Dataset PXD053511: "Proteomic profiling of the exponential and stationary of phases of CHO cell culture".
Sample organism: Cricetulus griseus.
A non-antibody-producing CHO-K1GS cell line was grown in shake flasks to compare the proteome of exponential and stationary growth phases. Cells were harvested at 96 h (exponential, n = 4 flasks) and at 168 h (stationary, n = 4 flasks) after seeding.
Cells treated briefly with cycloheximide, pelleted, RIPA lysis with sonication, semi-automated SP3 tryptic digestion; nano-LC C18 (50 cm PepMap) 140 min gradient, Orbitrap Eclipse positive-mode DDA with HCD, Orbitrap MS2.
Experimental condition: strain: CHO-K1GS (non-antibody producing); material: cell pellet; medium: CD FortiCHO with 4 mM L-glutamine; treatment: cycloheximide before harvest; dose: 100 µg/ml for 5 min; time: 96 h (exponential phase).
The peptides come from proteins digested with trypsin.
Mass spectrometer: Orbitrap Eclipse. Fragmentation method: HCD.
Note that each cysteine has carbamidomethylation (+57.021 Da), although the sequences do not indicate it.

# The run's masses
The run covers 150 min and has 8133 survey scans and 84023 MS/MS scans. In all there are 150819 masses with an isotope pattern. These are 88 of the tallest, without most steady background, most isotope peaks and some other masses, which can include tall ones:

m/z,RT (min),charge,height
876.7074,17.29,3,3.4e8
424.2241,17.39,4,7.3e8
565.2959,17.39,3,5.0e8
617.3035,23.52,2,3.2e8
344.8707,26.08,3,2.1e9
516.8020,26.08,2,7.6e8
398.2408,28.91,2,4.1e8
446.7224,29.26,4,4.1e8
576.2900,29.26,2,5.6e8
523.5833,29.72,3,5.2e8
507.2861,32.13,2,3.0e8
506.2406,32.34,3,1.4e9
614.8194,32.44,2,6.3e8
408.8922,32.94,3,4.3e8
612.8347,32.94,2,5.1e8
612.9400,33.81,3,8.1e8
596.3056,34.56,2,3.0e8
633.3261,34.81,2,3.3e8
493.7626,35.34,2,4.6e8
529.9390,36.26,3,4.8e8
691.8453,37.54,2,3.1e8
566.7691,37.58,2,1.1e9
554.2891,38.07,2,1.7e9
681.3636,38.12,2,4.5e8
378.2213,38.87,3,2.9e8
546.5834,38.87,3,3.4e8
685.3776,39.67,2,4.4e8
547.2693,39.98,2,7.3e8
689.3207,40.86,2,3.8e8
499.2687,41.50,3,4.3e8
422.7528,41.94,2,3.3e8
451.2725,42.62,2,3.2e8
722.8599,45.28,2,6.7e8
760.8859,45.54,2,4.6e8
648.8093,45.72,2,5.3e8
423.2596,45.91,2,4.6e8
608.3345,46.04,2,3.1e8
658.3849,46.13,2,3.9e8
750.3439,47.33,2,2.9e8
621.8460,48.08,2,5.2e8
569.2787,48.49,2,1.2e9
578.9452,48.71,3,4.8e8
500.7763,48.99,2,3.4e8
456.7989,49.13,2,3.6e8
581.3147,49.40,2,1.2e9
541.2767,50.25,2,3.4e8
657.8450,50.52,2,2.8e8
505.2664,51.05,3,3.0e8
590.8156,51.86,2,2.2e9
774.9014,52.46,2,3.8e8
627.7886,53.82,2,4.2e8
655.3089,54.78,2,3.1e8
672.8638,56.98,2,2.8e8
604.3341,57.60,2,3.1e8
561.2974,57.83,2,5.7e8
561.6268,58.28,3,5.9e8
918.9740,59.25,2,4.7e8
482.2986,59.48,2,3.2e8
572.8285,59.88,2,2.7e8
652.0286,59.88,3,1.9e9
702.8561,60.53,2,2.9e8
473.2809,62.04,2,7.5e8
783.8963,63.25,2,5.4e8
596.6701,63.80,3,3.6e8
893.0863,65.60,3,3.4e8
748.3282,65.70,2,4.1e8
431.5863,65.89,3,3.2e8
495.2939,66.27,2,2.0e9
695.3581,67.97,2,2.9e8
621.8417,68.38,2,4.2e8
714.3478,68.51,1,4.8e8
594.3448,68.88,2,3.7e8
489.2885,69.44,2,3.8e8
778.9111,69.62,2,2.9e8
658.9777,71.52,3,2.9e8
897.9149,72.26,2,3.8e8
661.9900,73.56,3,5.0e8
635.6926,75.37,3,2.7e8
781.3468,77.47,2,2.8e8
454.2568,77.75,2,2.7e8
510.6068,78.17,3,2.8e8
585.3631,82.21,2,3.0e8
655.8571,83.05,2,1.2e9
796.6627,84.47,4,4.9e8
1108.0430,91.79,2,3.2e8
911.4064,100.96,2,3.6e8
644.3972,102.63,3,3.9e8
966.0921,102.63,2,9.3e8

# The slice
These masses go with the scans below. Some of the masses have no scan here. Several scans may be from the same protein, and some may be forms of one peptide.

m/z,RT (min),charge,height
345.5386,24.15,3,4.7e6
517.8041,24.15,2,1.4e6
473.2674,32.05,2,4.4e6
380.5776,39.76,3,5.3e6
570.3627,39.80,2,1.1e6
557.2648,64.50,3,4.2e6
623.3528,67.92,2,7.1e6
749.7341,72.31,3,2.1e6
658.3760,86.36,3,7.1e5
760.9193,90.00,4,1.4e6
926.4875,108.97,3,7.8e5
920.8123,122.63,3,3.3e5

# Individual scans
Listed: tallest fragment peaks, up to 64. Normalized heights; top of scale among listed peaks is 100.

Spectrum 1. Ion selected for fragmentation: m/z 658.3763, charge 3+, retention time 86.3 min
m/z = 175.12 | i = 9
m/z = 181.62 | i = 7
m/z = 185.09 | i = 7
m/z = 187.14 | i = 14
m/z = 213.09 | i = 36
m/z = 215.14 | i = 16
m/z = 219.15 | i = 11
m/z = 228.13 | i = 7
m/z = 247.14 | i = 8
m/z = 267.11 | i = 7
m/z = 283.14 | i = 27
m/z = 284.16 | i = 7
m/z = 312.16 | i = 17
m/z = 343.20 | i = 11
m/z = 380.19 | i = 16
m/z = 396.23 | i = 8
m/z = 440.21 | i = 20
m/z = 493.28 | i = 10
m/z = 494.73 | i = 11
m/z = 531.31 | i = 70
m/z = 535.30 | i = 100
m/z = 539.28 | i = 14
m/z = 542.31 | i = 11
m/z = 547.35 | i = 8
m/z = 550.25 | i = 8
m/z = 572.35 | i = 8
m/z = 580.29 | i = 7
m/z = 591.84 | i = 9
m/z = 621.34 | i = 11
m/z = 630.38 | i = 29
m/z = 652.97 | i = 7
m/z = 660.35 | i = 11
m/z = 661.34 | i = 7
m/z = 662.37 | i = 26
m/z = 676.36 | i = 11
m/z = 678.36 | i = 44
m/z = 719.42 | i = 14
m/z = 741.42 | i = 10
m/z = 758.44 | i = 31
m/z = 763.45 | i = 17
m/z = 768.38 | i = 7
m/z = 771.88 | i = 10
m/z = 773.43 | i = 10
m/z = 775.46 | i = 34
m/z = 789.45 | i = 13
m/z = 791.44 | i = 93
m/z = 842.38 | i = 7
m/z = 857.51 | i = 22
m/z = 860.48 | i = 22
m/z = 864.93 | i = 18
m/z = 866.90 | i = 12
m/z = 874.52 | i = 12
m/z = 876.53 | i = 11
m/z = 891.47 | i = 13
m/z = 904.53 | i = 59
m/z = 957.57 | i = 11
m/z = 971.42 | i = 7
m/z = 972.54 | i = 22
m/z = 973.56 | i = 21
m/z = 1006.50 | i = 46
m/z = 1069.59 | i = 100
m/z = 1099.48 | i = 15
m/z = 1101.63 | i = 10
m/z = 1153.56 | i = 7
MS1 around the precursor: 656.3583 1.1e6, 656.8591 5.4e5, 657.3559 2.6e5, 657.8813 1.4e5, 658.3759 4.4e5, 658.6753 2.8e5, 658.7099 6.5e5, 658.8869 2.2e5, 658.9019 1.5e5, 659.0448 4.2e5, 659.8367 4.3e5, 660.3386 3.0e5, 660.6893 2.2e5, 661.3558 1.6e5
Ions assigned: y5 = 531.31, y6 +V = 630.38, y7 +Q = 758.44, y8 +V = 857.51, y9 +D = 972.54, y10 +P = 1069.59, y10++ = 535.30, y11++ +L = 591.84, b2 +EH = 267.11, b3 +L = 380.19, b4 +L = 493.28, b4++ = 247.14, b5 +Q = 621.34, b6 +G = 678.36, b7 +L = 791.44, b7++ = 396.23, b8 +L = 904.53, y7-NH3 = 741.42, b6-H2O = 660.35, b6-NH3 = 661.34, b7-H2O = 773.43, a7 = 763.45, a8 = 876.53, int. PD-CO = 185.09, int. PD = 213.09, int. VQ = 228.13, int. PDV = 312.16, int. PDVQ = 440.21, int. PDVQV = 539.28
Shortlist:
* EHLLQGLLPDVQVPTSVK | near certain, 98%

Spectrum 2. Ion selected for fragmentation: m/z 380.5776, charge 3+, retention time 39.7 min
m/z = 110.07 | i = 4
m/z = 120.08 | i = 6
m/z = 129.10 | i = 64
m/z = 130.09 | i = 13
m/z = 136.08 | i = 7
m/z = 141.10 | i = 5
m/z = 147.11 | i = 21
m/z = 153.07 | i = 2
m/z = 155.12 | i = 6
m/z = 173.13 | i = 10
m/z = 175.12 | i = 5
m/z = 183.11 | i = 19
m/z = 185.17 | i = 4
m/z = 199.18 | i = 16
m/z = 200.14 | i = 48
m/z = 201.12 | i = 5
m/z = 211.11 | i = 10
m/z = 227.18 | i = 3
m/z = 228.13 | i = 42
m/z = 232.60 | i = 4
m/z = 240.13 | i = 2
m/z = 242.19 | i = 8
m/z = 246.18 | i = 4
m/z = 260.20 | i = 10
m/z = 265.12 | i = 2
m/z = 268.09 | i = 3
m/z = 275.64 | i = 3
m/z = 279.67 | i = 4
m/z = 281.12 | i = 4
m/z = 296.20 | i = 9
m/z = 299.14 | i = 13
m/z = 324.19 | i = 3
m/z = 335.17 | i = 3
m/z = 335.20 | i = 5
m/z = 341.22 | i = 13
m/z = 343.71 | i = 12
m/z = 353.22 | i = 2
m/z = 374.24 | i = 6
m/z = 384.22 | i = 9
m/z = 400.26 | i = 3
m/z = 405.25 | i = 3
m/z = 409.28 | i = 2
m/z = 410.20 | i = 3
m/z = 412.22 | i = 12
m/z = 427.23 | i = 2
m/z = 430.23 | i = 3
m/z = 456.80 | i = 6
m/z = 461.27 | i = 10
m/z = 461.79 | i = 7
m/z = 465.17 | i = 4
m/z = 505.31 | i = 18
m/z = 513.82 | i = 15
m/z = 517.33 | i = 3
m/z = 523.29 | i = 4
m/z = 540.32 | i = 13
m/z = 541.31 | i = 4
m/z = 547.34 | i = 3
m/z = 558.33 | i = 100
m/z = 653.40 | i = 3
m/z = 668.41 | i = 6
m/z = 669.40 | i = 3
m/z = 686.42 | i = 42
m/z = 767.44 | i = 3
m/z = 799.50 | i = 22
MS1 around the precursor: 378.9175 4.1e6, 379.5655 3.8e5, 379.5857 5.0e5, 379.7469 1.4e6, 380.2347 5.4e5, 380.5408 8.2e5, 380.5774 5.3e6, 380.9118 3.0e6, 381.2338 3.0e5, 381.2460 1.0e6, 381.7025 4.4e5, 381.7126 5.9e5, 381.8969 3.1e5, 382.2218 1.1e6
Ions assigned: y1 +K = 147.11, y2 +L = 260.20, y3 +N = 374.24, y4 +S = 461.27, y5 +P = 558.33, y5++ = 279.67, y6 +K = 686.42, y6++ = 343.71, y7 +I = 799.50, y7++ = 400.26, y8++ +L = 456.80, y9++ +N = 513.82, b2 +IN = 228.13, b3 +L = 341.22, y1-H2O = 129.10, y1-NH3 = 130.09, y2-H2O = 242.19, y5-H2O = 540.32, y6-H2O = 668.41, y6-NH3 = 669.40, y6-NH3++ = 335.20, y9-NH3++ = 505.31, b2-NH3 = 211.11, b3-NH3 = 324.19, a2 = 200.14, int. LI-CO = 199.18, int. LI = 227.18, int. PSN-H2O = 281.12, int. PSN = 299.14, int. PSNL = 412.22, int. KPSN = 427.23
Shortlist:
* INLIKPSNLK | near certain, 99%

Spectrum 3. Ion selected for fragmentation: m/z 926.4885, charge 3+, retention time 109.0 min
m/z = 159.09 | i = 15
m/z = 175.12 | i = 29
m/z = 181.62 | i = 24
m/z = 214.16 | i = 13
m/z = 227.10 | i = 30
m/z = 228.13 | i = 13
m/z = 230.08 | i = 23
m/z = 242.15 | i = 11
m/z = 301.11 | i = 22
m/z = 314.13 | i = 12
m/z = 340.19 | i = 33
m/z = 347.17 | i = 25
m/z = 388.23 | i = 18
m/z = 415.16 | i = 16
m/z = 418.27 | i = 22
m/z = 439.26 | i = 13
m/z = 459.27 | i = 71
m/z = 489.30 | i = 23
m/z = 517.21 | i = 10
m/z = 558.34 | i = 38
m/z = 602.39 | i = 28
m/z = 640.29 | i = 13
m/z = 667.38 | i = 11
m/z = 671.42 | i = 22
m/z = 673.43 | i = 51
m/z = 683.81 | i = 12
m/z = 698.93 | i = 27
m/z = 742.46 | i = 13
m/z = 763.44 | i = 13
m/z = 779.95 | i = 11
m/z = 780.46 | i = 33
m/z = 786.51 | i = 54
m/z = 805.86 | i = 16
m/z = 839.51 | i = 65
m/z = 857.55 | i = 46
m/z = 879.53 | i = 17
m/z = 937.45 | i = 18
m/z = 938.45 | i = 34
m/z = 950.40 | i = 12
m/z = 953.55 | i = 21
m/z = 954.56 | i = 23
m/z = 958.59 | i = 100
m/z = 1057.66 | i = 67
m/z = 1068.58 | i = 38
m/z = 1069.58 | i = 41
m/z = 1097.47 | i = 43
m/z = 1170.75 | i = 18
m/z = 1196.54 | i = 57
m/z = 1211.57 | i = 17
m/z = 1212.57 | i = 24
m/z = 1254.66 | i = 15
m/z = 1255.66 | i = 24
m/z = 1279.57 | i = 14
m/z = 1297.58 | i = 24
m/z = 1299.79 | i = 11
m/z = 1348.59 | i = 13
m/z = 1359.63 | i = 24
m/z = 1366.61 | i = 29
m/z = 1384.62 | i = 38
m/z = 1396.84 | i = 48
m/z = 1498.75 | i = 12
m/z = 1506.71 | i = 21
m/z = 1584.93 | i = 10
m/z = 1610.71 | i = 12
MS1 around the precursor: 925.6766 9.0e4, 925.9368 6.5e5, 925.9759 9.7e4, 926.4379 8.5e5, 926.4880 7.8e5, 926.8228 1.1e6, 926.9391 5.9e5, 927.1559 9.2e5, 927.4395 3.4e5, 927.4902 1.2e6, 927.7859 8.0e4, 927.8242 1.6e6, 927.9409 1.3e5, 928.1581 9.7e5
Ions assigned: y1 +R = 175.12, y3 +NV = 388.23, y4 +A = 459.27, y5 +V = 558.34, y6 +L = 671.42, y7 +A = 742.46, y8 +P = 839.51, y9 +N = 953.55, y10 +D = 1068.58, y11 +W = 1254.66, b2 +QL = 242.15, b6 = 667.38, b7 +I = 780.46, b8 +V = 879.53, a2 = 214.16, int. QLCD = 517.21, immonium W = 159.09, y9 isotope = 954.56, y10 isotope = 1069.58
Shortlist:
* QLQSPLIVQLCDQWDNPALVANVR | near certain, 99%

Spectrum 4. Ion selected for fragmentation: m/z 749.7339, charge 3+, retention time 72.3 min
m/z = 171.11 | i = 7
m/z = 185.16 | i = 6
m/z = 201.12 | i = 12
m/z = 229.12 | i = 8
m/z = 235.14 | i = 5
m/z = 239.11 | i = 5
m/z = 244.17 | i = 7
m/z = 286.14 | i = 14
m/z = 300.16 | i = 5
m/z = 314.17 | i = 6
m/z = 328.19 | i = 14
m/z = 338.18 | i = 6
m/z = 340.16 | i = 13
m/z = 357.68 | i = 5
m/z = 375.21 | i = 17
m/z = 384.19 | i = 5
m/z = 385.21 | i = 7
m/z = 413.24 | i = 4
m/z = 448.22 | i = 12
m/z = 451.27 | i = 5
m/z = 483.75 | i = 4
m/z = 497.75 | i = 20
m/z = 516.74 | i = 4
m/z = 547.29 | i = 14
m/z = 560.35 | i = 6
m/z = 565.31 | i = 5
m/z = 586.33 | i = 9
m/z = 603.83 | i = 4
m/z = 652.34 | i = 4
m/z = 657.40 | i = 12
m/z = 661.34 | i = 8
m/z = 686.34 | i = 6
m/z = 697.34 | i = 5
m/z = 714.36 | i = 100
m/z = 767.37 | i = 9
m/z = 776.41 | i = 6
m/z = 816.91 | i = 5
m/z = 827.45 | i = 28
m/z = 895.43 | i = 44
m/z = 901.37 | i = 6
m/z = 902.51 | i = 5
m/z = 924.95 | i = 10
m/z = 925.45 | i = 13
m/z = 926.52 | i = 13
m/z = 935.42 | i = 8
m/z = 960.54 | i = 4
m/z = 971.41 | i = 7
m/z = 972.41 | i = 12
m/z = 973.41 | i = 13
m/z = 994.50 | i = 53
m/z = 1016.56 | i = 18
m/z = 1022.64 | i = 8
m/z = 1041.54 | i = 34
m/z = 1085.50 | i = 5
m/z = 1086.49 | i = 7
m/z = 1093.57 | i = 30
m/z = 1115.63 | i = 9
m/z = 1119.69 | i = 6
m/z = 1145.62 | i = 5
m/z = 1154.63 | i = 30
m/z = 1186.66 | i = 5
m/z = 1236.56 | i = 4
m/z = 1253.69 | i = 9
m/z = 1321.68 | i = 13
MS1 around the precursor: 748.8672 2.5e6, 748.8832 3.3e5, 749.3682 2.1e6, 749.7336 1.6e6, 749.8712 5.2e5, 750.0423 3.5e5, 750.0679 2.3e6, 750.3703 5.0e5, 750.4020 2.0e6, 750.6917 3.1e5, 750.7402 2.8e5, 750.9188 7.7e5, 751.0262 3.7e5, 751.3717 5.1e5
Ions assigned: y3 +PMK = 375.21, y6 +PNQ = 714.36, y6++ = 357.68, y7 +L = 827.45, y8 +V = 926.52, y9 +D = 1041.54, y10 +I = 1154.63, y11 +V = 1253.69, b2 +TH = 239.11, b3 +V = 338.18, b4 +L = 451.27, b5 +N = 565.31, b6 +S = 652.34, b7 +D = 767.37, b7++ = 384.19, b8 +Q = 895.43, b8++ = 448.22, b9 +V = 994.50, b9++ = 497.75, b10 +V = 1093.57, b10++ = 547.29, b11++ +I = 603.83, b12 +D = 1321.68, b12++ = 661.34, y6-NH3 = 697.34, int. ID-CO = 201.12, int. ID = 229.12, int. VID = 328.19, int. PNQ = 340.16
Shortlist:
* THVLNSDQVVIDVLPNQPMK | near certain, 99%
Looks chimeric with: SPSDPAHGSVPPPPLLIPAAATR, 3+, precursor 750.08. Ions: y6 = 586.33, b10 = 935.42, y10 = 1022.64, y11 = 1119.69

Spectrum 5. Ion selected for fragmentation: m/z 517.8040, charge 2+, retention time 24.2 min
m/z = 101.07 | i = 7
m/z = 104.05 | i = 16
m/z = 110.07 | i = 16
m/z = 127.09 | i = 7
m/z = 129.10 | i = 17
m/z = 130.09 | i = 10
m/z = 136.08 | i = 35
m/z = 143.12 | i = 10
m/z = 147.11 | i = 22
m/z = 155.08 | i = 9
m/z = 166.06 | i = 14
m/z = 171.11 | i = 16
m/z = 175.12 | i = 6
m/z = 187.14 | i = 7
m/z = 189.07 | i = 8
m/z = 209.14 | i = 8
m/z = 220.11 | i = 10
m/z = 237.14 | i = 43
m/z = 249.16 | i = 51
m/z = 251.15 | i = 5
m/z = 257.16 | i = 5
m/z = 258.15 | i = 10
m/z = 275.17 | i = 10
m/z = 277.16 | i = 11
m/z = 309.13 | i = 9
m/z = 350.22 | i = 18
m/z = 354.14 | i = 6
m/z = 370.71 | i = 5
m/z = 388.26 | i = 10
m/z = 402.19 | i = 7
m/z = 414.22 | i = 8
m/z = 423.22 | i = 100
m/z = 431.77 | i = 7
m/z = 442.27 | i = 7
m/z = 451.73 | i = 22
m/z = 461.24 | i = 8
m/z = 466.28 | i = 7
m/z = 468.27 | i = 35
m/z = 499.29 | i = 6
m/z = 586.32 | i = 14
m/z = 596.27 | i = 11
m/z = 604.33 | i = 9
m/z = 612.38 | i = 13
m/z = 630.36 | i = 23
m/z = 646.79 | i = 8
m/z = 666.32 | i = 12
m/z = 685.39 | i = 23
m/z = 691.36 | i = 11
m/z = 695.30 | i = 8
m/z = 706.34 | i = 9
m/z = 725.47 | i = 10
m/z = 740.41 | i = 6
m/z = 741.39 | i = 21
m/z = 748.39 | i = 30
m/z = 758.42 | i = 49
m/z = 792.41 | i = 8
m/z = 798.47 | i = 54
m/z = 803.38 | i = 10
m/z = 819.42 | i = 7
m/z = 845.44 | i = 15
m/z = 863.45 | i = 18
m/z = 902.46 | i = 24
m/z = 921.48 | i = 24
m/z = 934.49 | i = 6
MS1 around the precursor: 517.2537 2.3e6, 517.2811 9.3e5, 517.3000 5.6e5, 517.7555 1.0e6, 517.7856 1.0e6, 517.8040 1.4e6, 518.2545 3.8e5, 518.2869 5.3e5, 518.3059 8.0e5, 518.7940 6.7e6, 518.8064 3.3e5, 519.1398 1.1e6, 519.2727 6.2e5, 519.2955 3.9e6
Ions assigned: y1 +K = 147.11, y4 +PPT = 442.27, y5 +G = 499.29, y6 +S = 586.32, y7 +V = 685.39, y8 +L = 798.47, y9++ +H = 468.27, b2 +VH = 237.14, b3 +L = 350.22, y1-H2O = 129.10, y1-NH3 = 130.09, a2 = 209.14, immonium H = 110.07
Shortlist:
* VHLVSGPPTK | near certain, 99%
Looks chimeric with: MGPGSSELQK, 2+, precursor 517.25. Ions: b2 = 189.07, y2 = 275.17, y3 = 388.26, y5 = 604.33, y6 = 691.36, y7 = 748.39, y8 = 845.44, y9 = 902.46

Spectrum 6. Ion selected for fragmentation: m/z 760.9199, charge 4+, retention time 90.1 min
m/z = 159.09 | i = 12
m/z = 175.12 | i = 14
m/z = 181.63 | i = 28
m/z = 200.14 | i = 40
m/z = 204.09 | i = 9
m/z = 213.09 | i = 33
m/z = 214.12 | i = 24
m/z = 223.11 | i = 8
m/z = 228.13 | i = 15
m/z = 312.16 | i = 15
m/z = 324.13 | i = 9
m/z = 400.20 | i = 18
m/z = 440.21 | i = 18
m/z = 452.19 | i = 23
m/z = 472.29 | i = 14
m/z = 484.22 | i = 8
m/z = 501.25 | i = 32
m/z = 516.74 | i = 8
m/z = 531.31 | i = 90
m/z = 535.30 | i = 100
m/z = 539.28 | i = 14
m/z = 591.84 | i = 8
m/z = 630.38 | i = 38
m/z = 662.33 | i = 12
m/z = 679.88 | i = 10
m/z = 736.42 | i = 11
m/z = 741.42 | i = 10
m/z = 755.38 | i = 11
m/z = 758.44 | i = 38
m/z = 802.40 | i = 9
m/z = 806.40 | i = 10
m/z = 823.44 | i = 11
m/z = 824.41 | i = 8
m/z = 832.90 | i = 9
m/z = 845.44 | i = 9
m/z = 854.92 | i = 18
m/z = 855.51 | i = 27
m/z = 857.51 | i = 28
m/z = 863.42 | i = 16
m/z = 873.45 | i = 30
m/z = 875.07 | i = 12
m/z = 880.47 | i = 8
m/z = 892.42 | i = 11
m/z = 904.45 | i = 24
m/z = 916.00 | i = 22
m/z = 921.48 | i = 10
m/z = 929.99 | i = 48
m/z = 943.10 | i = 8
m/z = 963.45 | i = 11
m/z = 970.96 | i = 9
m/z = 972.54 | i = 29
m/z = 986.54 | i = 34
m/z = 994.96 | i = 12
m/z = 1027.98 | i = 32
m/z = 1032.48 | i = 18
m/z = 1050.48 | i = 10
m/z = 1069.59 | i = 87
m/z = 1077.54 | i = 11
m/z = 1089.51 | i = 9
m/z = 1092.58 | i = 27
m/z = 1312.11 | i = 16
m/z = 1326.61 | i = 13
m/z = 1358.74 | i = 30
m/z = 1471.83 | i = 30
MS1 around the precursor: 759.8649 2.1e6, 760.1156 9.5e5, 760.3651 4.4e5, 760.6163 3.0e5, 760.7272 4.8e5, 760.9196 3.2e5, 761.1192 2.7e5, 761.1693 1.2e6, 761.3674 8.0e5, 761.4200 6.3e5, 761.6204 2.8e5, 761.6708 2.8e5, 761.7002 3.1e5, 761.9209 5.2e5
Relative to scan 1, this peptide measures about 1067.54 Da heavier. The peaks in common include that scan's y5, y6, y7, y8, y9, y10, y10++ and y11++. Moved by the same mass, divided by the ion's charge: scan 1's b7++ to 929.99 (b16++ here).
Ions assigned: y5 = 531.31, y6 +V = 630.38, y7 +Q = 758.44, y8 +V = 857.51, y9 +D = 972.54, y10 +P = 1069.59, y10++ = 535.30, y11++ +L = 591.84, b2 +VN = 214.12, b3 +W = 400.20, b4 +T = 501.25, b15++ = 873.45, b16++ +L = 929.99, b17++ +L = 986.54, b19++ +PD = 1092.58, y7-NH3 = 741.42, b4-NH3 = 484.22, b16-NH3++ = 921.48, int. VQ-CO = 200.14, int. PD = 213.09, int. VQ = 228.13, int. PDV = 312.16, int. PEVN = 440.21, int. PDVQV = 539.28, immonium W = 159.09
Shortlist:
* VNWTPEVNKEHLLQGLLPDVQVPTSVK | very likely, 90%

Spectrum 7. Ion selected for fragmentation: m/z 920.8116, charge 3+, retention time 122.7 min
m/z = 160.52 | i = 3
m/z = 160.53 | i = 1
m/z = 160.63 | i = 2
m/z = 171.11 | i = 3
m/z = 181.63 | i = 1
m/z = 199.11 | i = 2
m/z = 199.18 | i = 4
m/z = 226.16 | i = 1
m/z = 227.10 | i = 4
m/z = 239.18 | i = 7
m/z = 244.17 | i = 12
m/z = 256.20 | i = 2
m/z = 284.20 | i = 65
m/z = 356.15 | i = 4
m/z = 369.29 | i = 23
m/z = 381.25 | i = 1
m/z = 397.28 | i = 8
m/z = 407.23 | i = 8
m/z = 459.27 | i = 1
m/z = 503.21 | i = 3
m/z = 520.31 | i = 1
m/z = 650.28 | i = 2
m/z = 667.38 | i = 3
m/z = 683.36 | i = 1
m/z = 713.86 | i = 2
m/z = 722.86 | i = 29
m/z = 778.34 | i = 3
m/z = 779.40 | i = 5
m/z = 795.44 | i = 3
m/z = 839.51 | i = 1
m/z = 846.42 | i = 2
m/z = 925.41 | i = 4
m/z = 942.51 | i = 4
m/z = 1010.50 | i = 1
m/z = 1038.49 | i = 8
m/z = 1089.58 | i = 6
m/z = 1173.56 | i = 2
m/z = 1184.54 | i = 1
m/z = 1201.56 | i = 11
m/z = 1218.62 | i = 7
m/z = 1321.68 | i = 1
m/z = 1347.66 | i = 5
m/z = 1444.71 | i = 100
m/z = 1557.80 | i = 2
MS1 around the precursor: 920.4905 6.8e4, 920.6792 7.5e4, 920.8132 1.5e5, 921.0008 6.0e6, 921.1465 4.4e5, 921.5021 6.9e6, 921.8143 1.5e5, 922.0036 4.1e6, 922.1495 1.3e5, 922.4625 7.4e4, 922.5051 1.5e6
Ions assigned: y4 = 459.27, y8 = 839.51, y12-NH3++ = 683.36
Shortlist:
* (pyro)-QLQSPLIVQLCDQWDNPALVANVR | toss-up, 60%
Looks chimeric with: LGLIPEEFFQFLYPK, 2+, precursor 921.00. Ions: b2 = 171.11, y2 = 244.17, b3 = 284.20, b4 = 397.28, y3 = 407.23, y4 = 520.31, y5 = 667.38, y6 = 795.44, y7 = 942.51, y8 = 1089.58, y9 = 1218.62, b11 = 1321.68, y10 = 1347.66, y11 = 1444.71, y12 = 1557.80

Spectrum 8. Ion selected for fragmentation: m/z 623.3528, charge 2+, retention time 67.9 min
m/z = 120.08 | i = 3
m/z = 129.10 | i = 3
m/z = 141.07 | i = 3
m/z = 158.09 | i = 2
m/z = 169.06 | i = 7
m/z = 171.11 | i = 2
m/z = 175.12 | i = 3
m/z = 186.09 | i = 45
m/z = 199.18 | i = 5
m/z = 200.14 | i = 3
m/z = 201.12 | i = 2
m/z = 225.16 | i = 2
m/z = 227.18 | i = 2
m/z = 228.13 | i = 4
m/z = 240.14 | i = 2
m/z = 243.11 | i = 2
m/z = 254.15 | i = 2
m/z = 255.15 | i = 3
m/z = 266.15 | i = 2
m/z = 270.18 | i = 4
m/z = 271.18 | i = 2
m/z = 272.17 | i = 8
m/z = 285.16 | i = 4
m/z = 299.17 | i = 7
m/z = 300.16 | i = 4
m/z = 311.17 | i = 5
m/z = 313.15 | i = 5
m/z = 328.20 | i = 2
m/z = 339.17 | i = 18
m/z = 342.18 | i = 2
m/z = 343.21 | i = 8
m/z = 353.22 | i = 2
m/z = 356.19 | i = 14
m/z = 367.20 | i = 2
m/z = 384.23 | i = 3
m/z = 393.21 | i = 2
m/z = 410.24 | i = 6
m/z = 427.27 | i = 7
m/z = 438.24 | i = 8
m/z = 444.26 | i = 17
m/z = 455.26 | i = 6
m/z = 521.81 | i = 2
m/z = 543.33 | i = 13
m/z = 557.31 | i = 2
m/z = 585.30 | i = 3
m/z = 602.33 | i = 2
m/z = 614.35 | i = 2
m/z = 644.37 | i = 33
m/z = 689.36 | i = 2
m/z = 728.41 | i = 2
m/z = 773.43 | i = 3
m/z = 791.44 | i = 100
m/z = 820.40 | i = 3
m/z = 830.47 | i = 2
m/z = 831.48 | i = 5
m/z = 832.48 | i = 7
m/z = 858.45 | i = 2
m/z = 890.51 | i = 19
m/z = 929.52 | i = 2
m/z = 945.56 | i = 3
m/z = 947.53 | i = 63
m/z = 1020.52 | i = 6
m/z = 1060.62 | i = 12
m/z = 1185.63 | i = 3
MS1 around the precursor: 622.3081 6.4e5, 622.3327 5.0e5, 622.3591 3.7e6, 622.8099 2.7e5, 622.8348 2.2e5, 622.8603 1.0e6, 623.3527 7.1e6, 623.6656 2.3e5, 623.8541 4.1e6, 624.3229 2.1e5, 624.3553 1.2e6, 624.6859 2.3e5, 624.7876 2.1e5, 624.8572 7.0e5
Ions assigned: y1 +R = 175.12, y2 +P = 272.17, y3 +A = 343.21, y4 +T = 444.26, y5 +V = 543.33, y6 +T = 644.37, y7 +F = 791.44, y8 +V = 890.51, y9 +G = 947.53, y10 +L = 1060.62, b2 +AN = 186.09, b3 +L = 299.17, b4 +G = 356.19, b5 +V = 455.26, b6 +F = 602.33, y2-NH3 = 255.15, y7-H2O = 773.43, y9-H2O = 929.52, y10-H2O++ = 521.81, b2-NH3 = 169.06, b4-NH3 = 339.17, b5-NH3 = 438.24, b6-NH3 = 585.30, a2 = 158.09, a3 = 271.18, a4 = 328.20, a5 = 427.27, parent-H2O++ = 614.35, int. LG = 171.11, int. NL-CO = 200.14, int. TV = 201.12, int. NL = 228.13, int. LGV = 270.18, int. NLG = 285.16, int. NLGV = 384.23, immonium F = 120.08
Shortlist:
* ANLGVFTVTAPR | near certain, 99%

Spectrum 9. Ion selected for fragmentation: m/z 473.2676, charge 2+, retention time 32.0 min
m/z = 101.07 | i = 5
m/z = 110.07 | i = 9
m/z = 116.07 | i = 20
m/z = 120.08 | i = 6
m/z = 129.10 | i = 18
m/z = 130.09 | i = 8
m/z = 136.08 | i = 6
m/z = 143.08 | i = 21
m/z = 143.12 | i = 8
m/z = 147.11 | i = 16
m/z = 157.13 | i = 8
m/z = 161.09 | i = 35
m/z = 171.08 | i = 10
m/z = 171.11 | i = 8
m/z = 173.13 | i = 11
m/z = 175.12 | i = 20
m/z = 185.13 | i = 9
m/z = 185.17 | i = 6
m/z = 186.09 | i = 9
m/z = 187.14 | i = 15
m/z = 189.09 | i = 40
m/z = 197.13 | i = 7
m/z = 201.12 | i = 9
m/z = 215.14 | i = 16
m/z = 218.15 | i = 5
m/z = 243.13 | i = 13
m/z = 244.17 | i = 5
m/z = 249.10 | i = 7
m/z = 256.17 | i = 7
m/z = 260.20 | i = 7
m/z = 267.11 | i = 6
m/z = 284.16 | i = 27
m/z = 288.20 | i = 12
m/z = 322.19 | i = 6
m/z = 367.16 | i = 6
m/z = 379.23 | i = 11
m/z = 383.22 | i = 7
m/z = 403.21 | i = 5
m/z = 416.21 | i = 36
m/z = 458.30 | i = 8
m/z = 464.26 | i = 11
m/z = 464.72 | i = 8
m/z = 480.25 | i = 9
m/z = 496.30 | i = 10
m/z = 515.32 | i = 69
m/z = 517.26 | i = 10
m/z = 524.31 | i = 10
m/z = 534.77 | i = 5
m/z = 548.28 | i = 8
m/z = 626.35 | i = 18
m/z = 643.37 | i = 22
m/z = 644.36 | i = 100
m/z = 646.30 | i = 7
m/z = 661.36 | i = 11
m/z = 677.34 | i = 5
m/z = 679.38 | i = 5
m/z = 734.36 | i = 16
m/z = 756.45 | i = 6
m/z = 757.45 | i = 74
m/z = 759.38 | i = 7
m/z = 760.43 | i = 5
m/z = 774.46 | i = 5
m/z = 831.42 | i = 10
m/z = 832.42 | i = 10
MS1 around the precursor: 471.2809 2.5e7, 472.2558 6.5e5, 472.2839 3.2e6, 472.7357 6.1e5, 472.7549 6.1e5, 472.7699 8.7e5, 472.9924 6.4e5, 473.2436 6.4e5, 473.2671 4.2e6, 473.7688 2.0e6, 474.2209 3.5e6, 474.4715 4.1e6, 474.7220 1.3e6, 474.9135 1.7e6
Ions assigned: y1 +K = 147.11, y2 +I = 260.20, y4 +PT = 458.30, y5 +G = 515.32, y6 +E = 644.36, y7 +I = 757.45, y7++ = 379.23, b2 +ST = 189.09, y1-H2O = 129.10, y1-NH3 = 130.09, y6-H2O = 626.35, b2-H2O = 171.08, b3-H2O = 284.16, a2 = 161.09, parent-H2O++ = 464.26, int. TI-CO = 187.14, int. TI-H2O = 197.13, int. TI = 215.14, int. IE = 243.13
Shortlist:
* STIEGPTIK | near certain, 99%
Looks chimeric with: ANLENPMR, 2+, precursor 472.74. Ions: y1 = 175.12, b2 = 186.09, y3 = 403.21, y4 = 517.26, y5 = 646.30, y6 = 759.38

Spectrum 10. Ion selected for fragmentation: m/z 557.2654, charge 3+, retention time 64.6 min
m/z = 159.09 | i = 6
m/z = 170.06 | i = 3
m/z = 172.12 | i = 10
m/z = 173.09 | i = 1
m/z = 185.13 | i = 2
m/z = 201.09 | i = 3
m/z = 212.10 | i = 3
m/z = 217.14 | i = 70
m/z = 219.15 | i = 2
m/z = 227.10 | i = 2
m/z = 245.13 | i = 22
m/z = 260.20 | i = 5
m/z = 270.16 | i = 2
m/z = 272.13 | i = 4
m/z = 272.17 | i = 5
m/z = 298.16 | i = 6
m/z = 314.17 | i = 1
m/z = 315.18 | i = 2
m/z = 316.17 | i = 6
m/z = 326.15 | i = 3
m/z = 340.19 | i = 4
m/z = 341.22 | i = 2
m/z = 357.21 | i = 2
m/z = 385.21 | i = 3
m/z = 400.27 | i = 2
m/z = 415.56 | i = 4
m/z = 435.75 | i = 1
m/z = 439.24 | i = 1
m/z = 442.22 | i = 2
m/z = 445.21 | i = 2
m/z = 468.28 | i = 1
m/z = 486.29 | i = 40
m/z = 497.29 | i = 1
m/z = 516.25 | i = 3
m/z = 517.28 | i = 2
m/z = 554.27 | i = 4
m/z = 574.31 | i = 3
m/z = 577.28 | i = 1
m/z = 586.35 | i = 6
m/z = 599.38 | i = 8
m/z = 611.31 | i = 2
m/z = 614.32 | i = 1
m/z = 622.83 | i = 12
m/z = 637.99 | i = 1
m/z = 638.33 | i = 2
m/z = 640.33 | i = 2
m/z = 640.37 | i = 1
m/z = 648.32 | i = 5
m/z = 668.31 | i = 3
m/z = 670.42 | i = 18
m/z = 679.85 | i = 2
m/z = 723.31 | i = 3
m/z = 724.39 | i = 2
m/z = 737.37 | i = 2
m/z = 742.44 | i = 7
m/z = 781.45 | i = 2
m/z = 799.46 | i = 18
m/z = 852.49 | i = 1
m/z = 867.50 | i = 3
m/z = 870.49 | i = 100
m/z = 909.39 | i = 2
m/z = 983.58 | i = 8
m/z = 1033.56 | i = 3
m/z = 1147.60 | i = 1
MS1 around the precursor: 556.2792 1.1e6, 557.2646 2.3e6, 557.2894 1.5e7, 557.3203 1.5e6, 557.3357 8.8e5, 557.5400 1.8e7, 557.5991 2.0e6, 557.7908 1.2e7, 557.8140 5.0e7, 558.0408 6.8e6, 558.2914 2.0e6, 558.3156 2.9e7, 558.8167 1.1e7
Ions assigned: y5 = 577.28, y6 +A = 648.32, b6 = 723.31, b7 +W = 909.39, immonium W = 159.09
Shortlist:
* HQDEVNWIAGDVMR | very likely, 90%
Looks chimeric with: MIAEAIPELK, 2+, precursor 557.81. Ions: b2 = 245.13, y2 = 260.20, b3 = 316.17, b4 = 445.21, y4 = 486.29, b5 = 516.25, y5 = 599.38, y6 = 670.42, y7 = 799.46, y8 = 870.49, y9 = 983.58

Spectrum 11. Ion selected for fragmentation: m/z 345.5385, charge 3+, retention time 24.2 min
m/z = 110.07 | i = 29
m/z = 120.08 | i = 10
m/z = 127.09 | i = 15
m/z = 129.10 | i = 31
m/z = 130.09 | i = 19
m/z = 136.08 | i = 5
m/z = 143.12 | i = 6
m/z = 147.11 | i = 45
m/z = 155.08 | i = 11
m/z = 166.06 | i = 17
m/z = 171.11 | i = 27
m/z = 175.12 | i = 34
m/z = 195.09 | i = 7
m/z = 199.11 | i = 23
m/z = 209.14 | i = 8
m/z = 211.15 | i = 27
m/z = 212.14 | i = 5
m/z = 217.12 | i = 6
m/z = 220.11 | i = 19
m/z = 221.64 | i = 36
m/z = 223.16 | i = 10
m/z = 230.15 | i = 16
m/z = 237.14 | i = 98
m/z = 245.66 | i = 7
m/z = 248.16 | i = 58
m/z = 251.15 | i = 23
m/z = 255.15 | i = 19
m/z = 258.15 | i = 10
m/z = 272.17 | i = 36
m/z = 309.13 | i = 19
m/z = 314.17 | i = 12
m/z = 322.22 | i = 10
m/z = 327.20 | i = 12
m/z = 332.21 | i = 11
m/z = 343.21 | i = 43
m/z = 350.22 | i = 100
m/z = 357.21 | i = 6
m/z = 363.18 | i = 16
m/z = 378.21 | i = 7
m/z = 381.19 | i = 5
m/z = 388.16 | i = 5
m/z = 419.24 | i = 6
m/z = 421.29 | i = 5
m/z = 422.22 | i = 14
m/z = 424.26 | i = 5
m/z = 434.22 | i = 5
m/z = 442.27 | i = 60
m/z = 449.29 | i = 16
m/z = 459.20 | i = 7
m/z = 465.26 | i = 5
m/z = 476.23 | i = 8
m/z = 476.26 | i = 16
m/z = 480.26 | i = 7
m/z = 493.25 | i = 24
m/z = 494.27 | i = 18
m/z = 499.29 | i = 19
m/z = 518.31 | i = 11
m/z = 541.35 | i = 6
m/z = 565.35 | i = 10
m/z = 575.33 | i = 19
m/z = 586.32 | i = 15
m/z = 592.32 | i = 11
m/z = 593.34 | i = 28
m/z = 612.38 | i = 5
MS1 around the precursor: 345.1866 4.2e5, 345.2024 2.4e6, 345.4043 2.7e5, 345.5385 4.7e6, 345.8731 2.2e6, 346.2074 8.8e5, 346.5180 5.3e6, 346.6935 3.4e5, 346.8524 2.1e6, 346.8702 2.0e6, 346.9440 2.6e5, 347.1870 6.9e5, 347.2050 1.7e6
The same neutral mass as scan 5, in a different charge state and at about the same time. The peaks in common include scan 5's b2, b3, y1, y5 and y6.
Ions assigned: y1 +K = 147.11, y2 +T = 248.16, y4++ +PP = 221.64, y5 +G = 499.29, y6 +S = 586.32, b2 +VH = 237.14, b3 +L = 350.22, b4 +V = 449.29, b6 +SG = 593.34, y1-H2O = 129.10, y1-NH3 = 130.09, y2-H2O = 230.15, y3-H2O = 327.20, y4-H2O = 424.26, b3-H2O = 332.21, b5-H2O = 518.31, b6-H2O = 575.33, a2 = 209.14, a3 = 322.22, a4 = 421.29, a6 = 565.35, int. GP-CO = 127.09, int. GP = 155.08, int. PT-CO = 171.11, int. PT = 199.11, int. HL-CO = 223.16, int. HL = 251.15, int. LVSG = 357.21, immonium H = 110.07
Shortlist:
* VHLVSGPPTK | near certain, 99%
Looks chimeric with: NGHLAVVAPR, 3+, precursor 345.20. Ions: y1 = 175.12, y2 = 272.17, b3 = 309.13, y3 = 343.21, b4 = 422.22, b5 = 493.25, y5 = 541.35, b6 = 592.32, y6 = 612.38

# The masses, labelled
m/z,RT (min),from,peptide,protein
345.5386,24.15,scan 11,VHLVSGPPTK,Smchd1
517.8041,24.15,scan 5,VHLVSGPPTK,Smchd1
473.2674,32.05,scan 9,STIEGPTIK,Smchd1
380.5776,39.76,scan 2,INLIKPSNLK,Smchd1
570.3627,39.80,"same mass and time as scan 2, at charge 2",INLIKPSNLK,Smchd1
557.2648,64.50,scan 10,HQDEVNWIAGDVMR,Smchd1
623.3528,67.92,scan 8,ANLGVFTVTAPR,Smchd1
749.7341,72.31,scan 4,THVLNSDQVVIDVLPNQPMK,Smchd1
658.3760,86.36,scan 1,EHLLQGLLPDVQVPTSVK,Smchd1
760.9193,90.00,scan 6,VNWTPEVNKEHLLQGLLPDVQVPTSVK,Smchd1
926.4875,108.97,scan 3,QLQSPLIVQLCDQWDNPALVANVR,Smchd1
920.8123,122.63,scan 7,(pyro)-QLQSPLIVQLCDQWDNPALVANVR (uncertain),"Smchd1, if the peptide is right"

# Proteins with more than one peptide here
- Scans 1, 2, 3, 4, 5, 6, 8, 9, 10 and 11: 9 peptides of Structural maintenance of chromosomes flexible hinge domain-containing protein 1 (Smchd1, A0A9J7F898). These scans cover residues 1051-1064, 1090-1116, 1244-1253, 1273-1306, 1322-1333, 1347-1355 and 1468-1487 of its 2003 residues. Scan 7 may belong here too.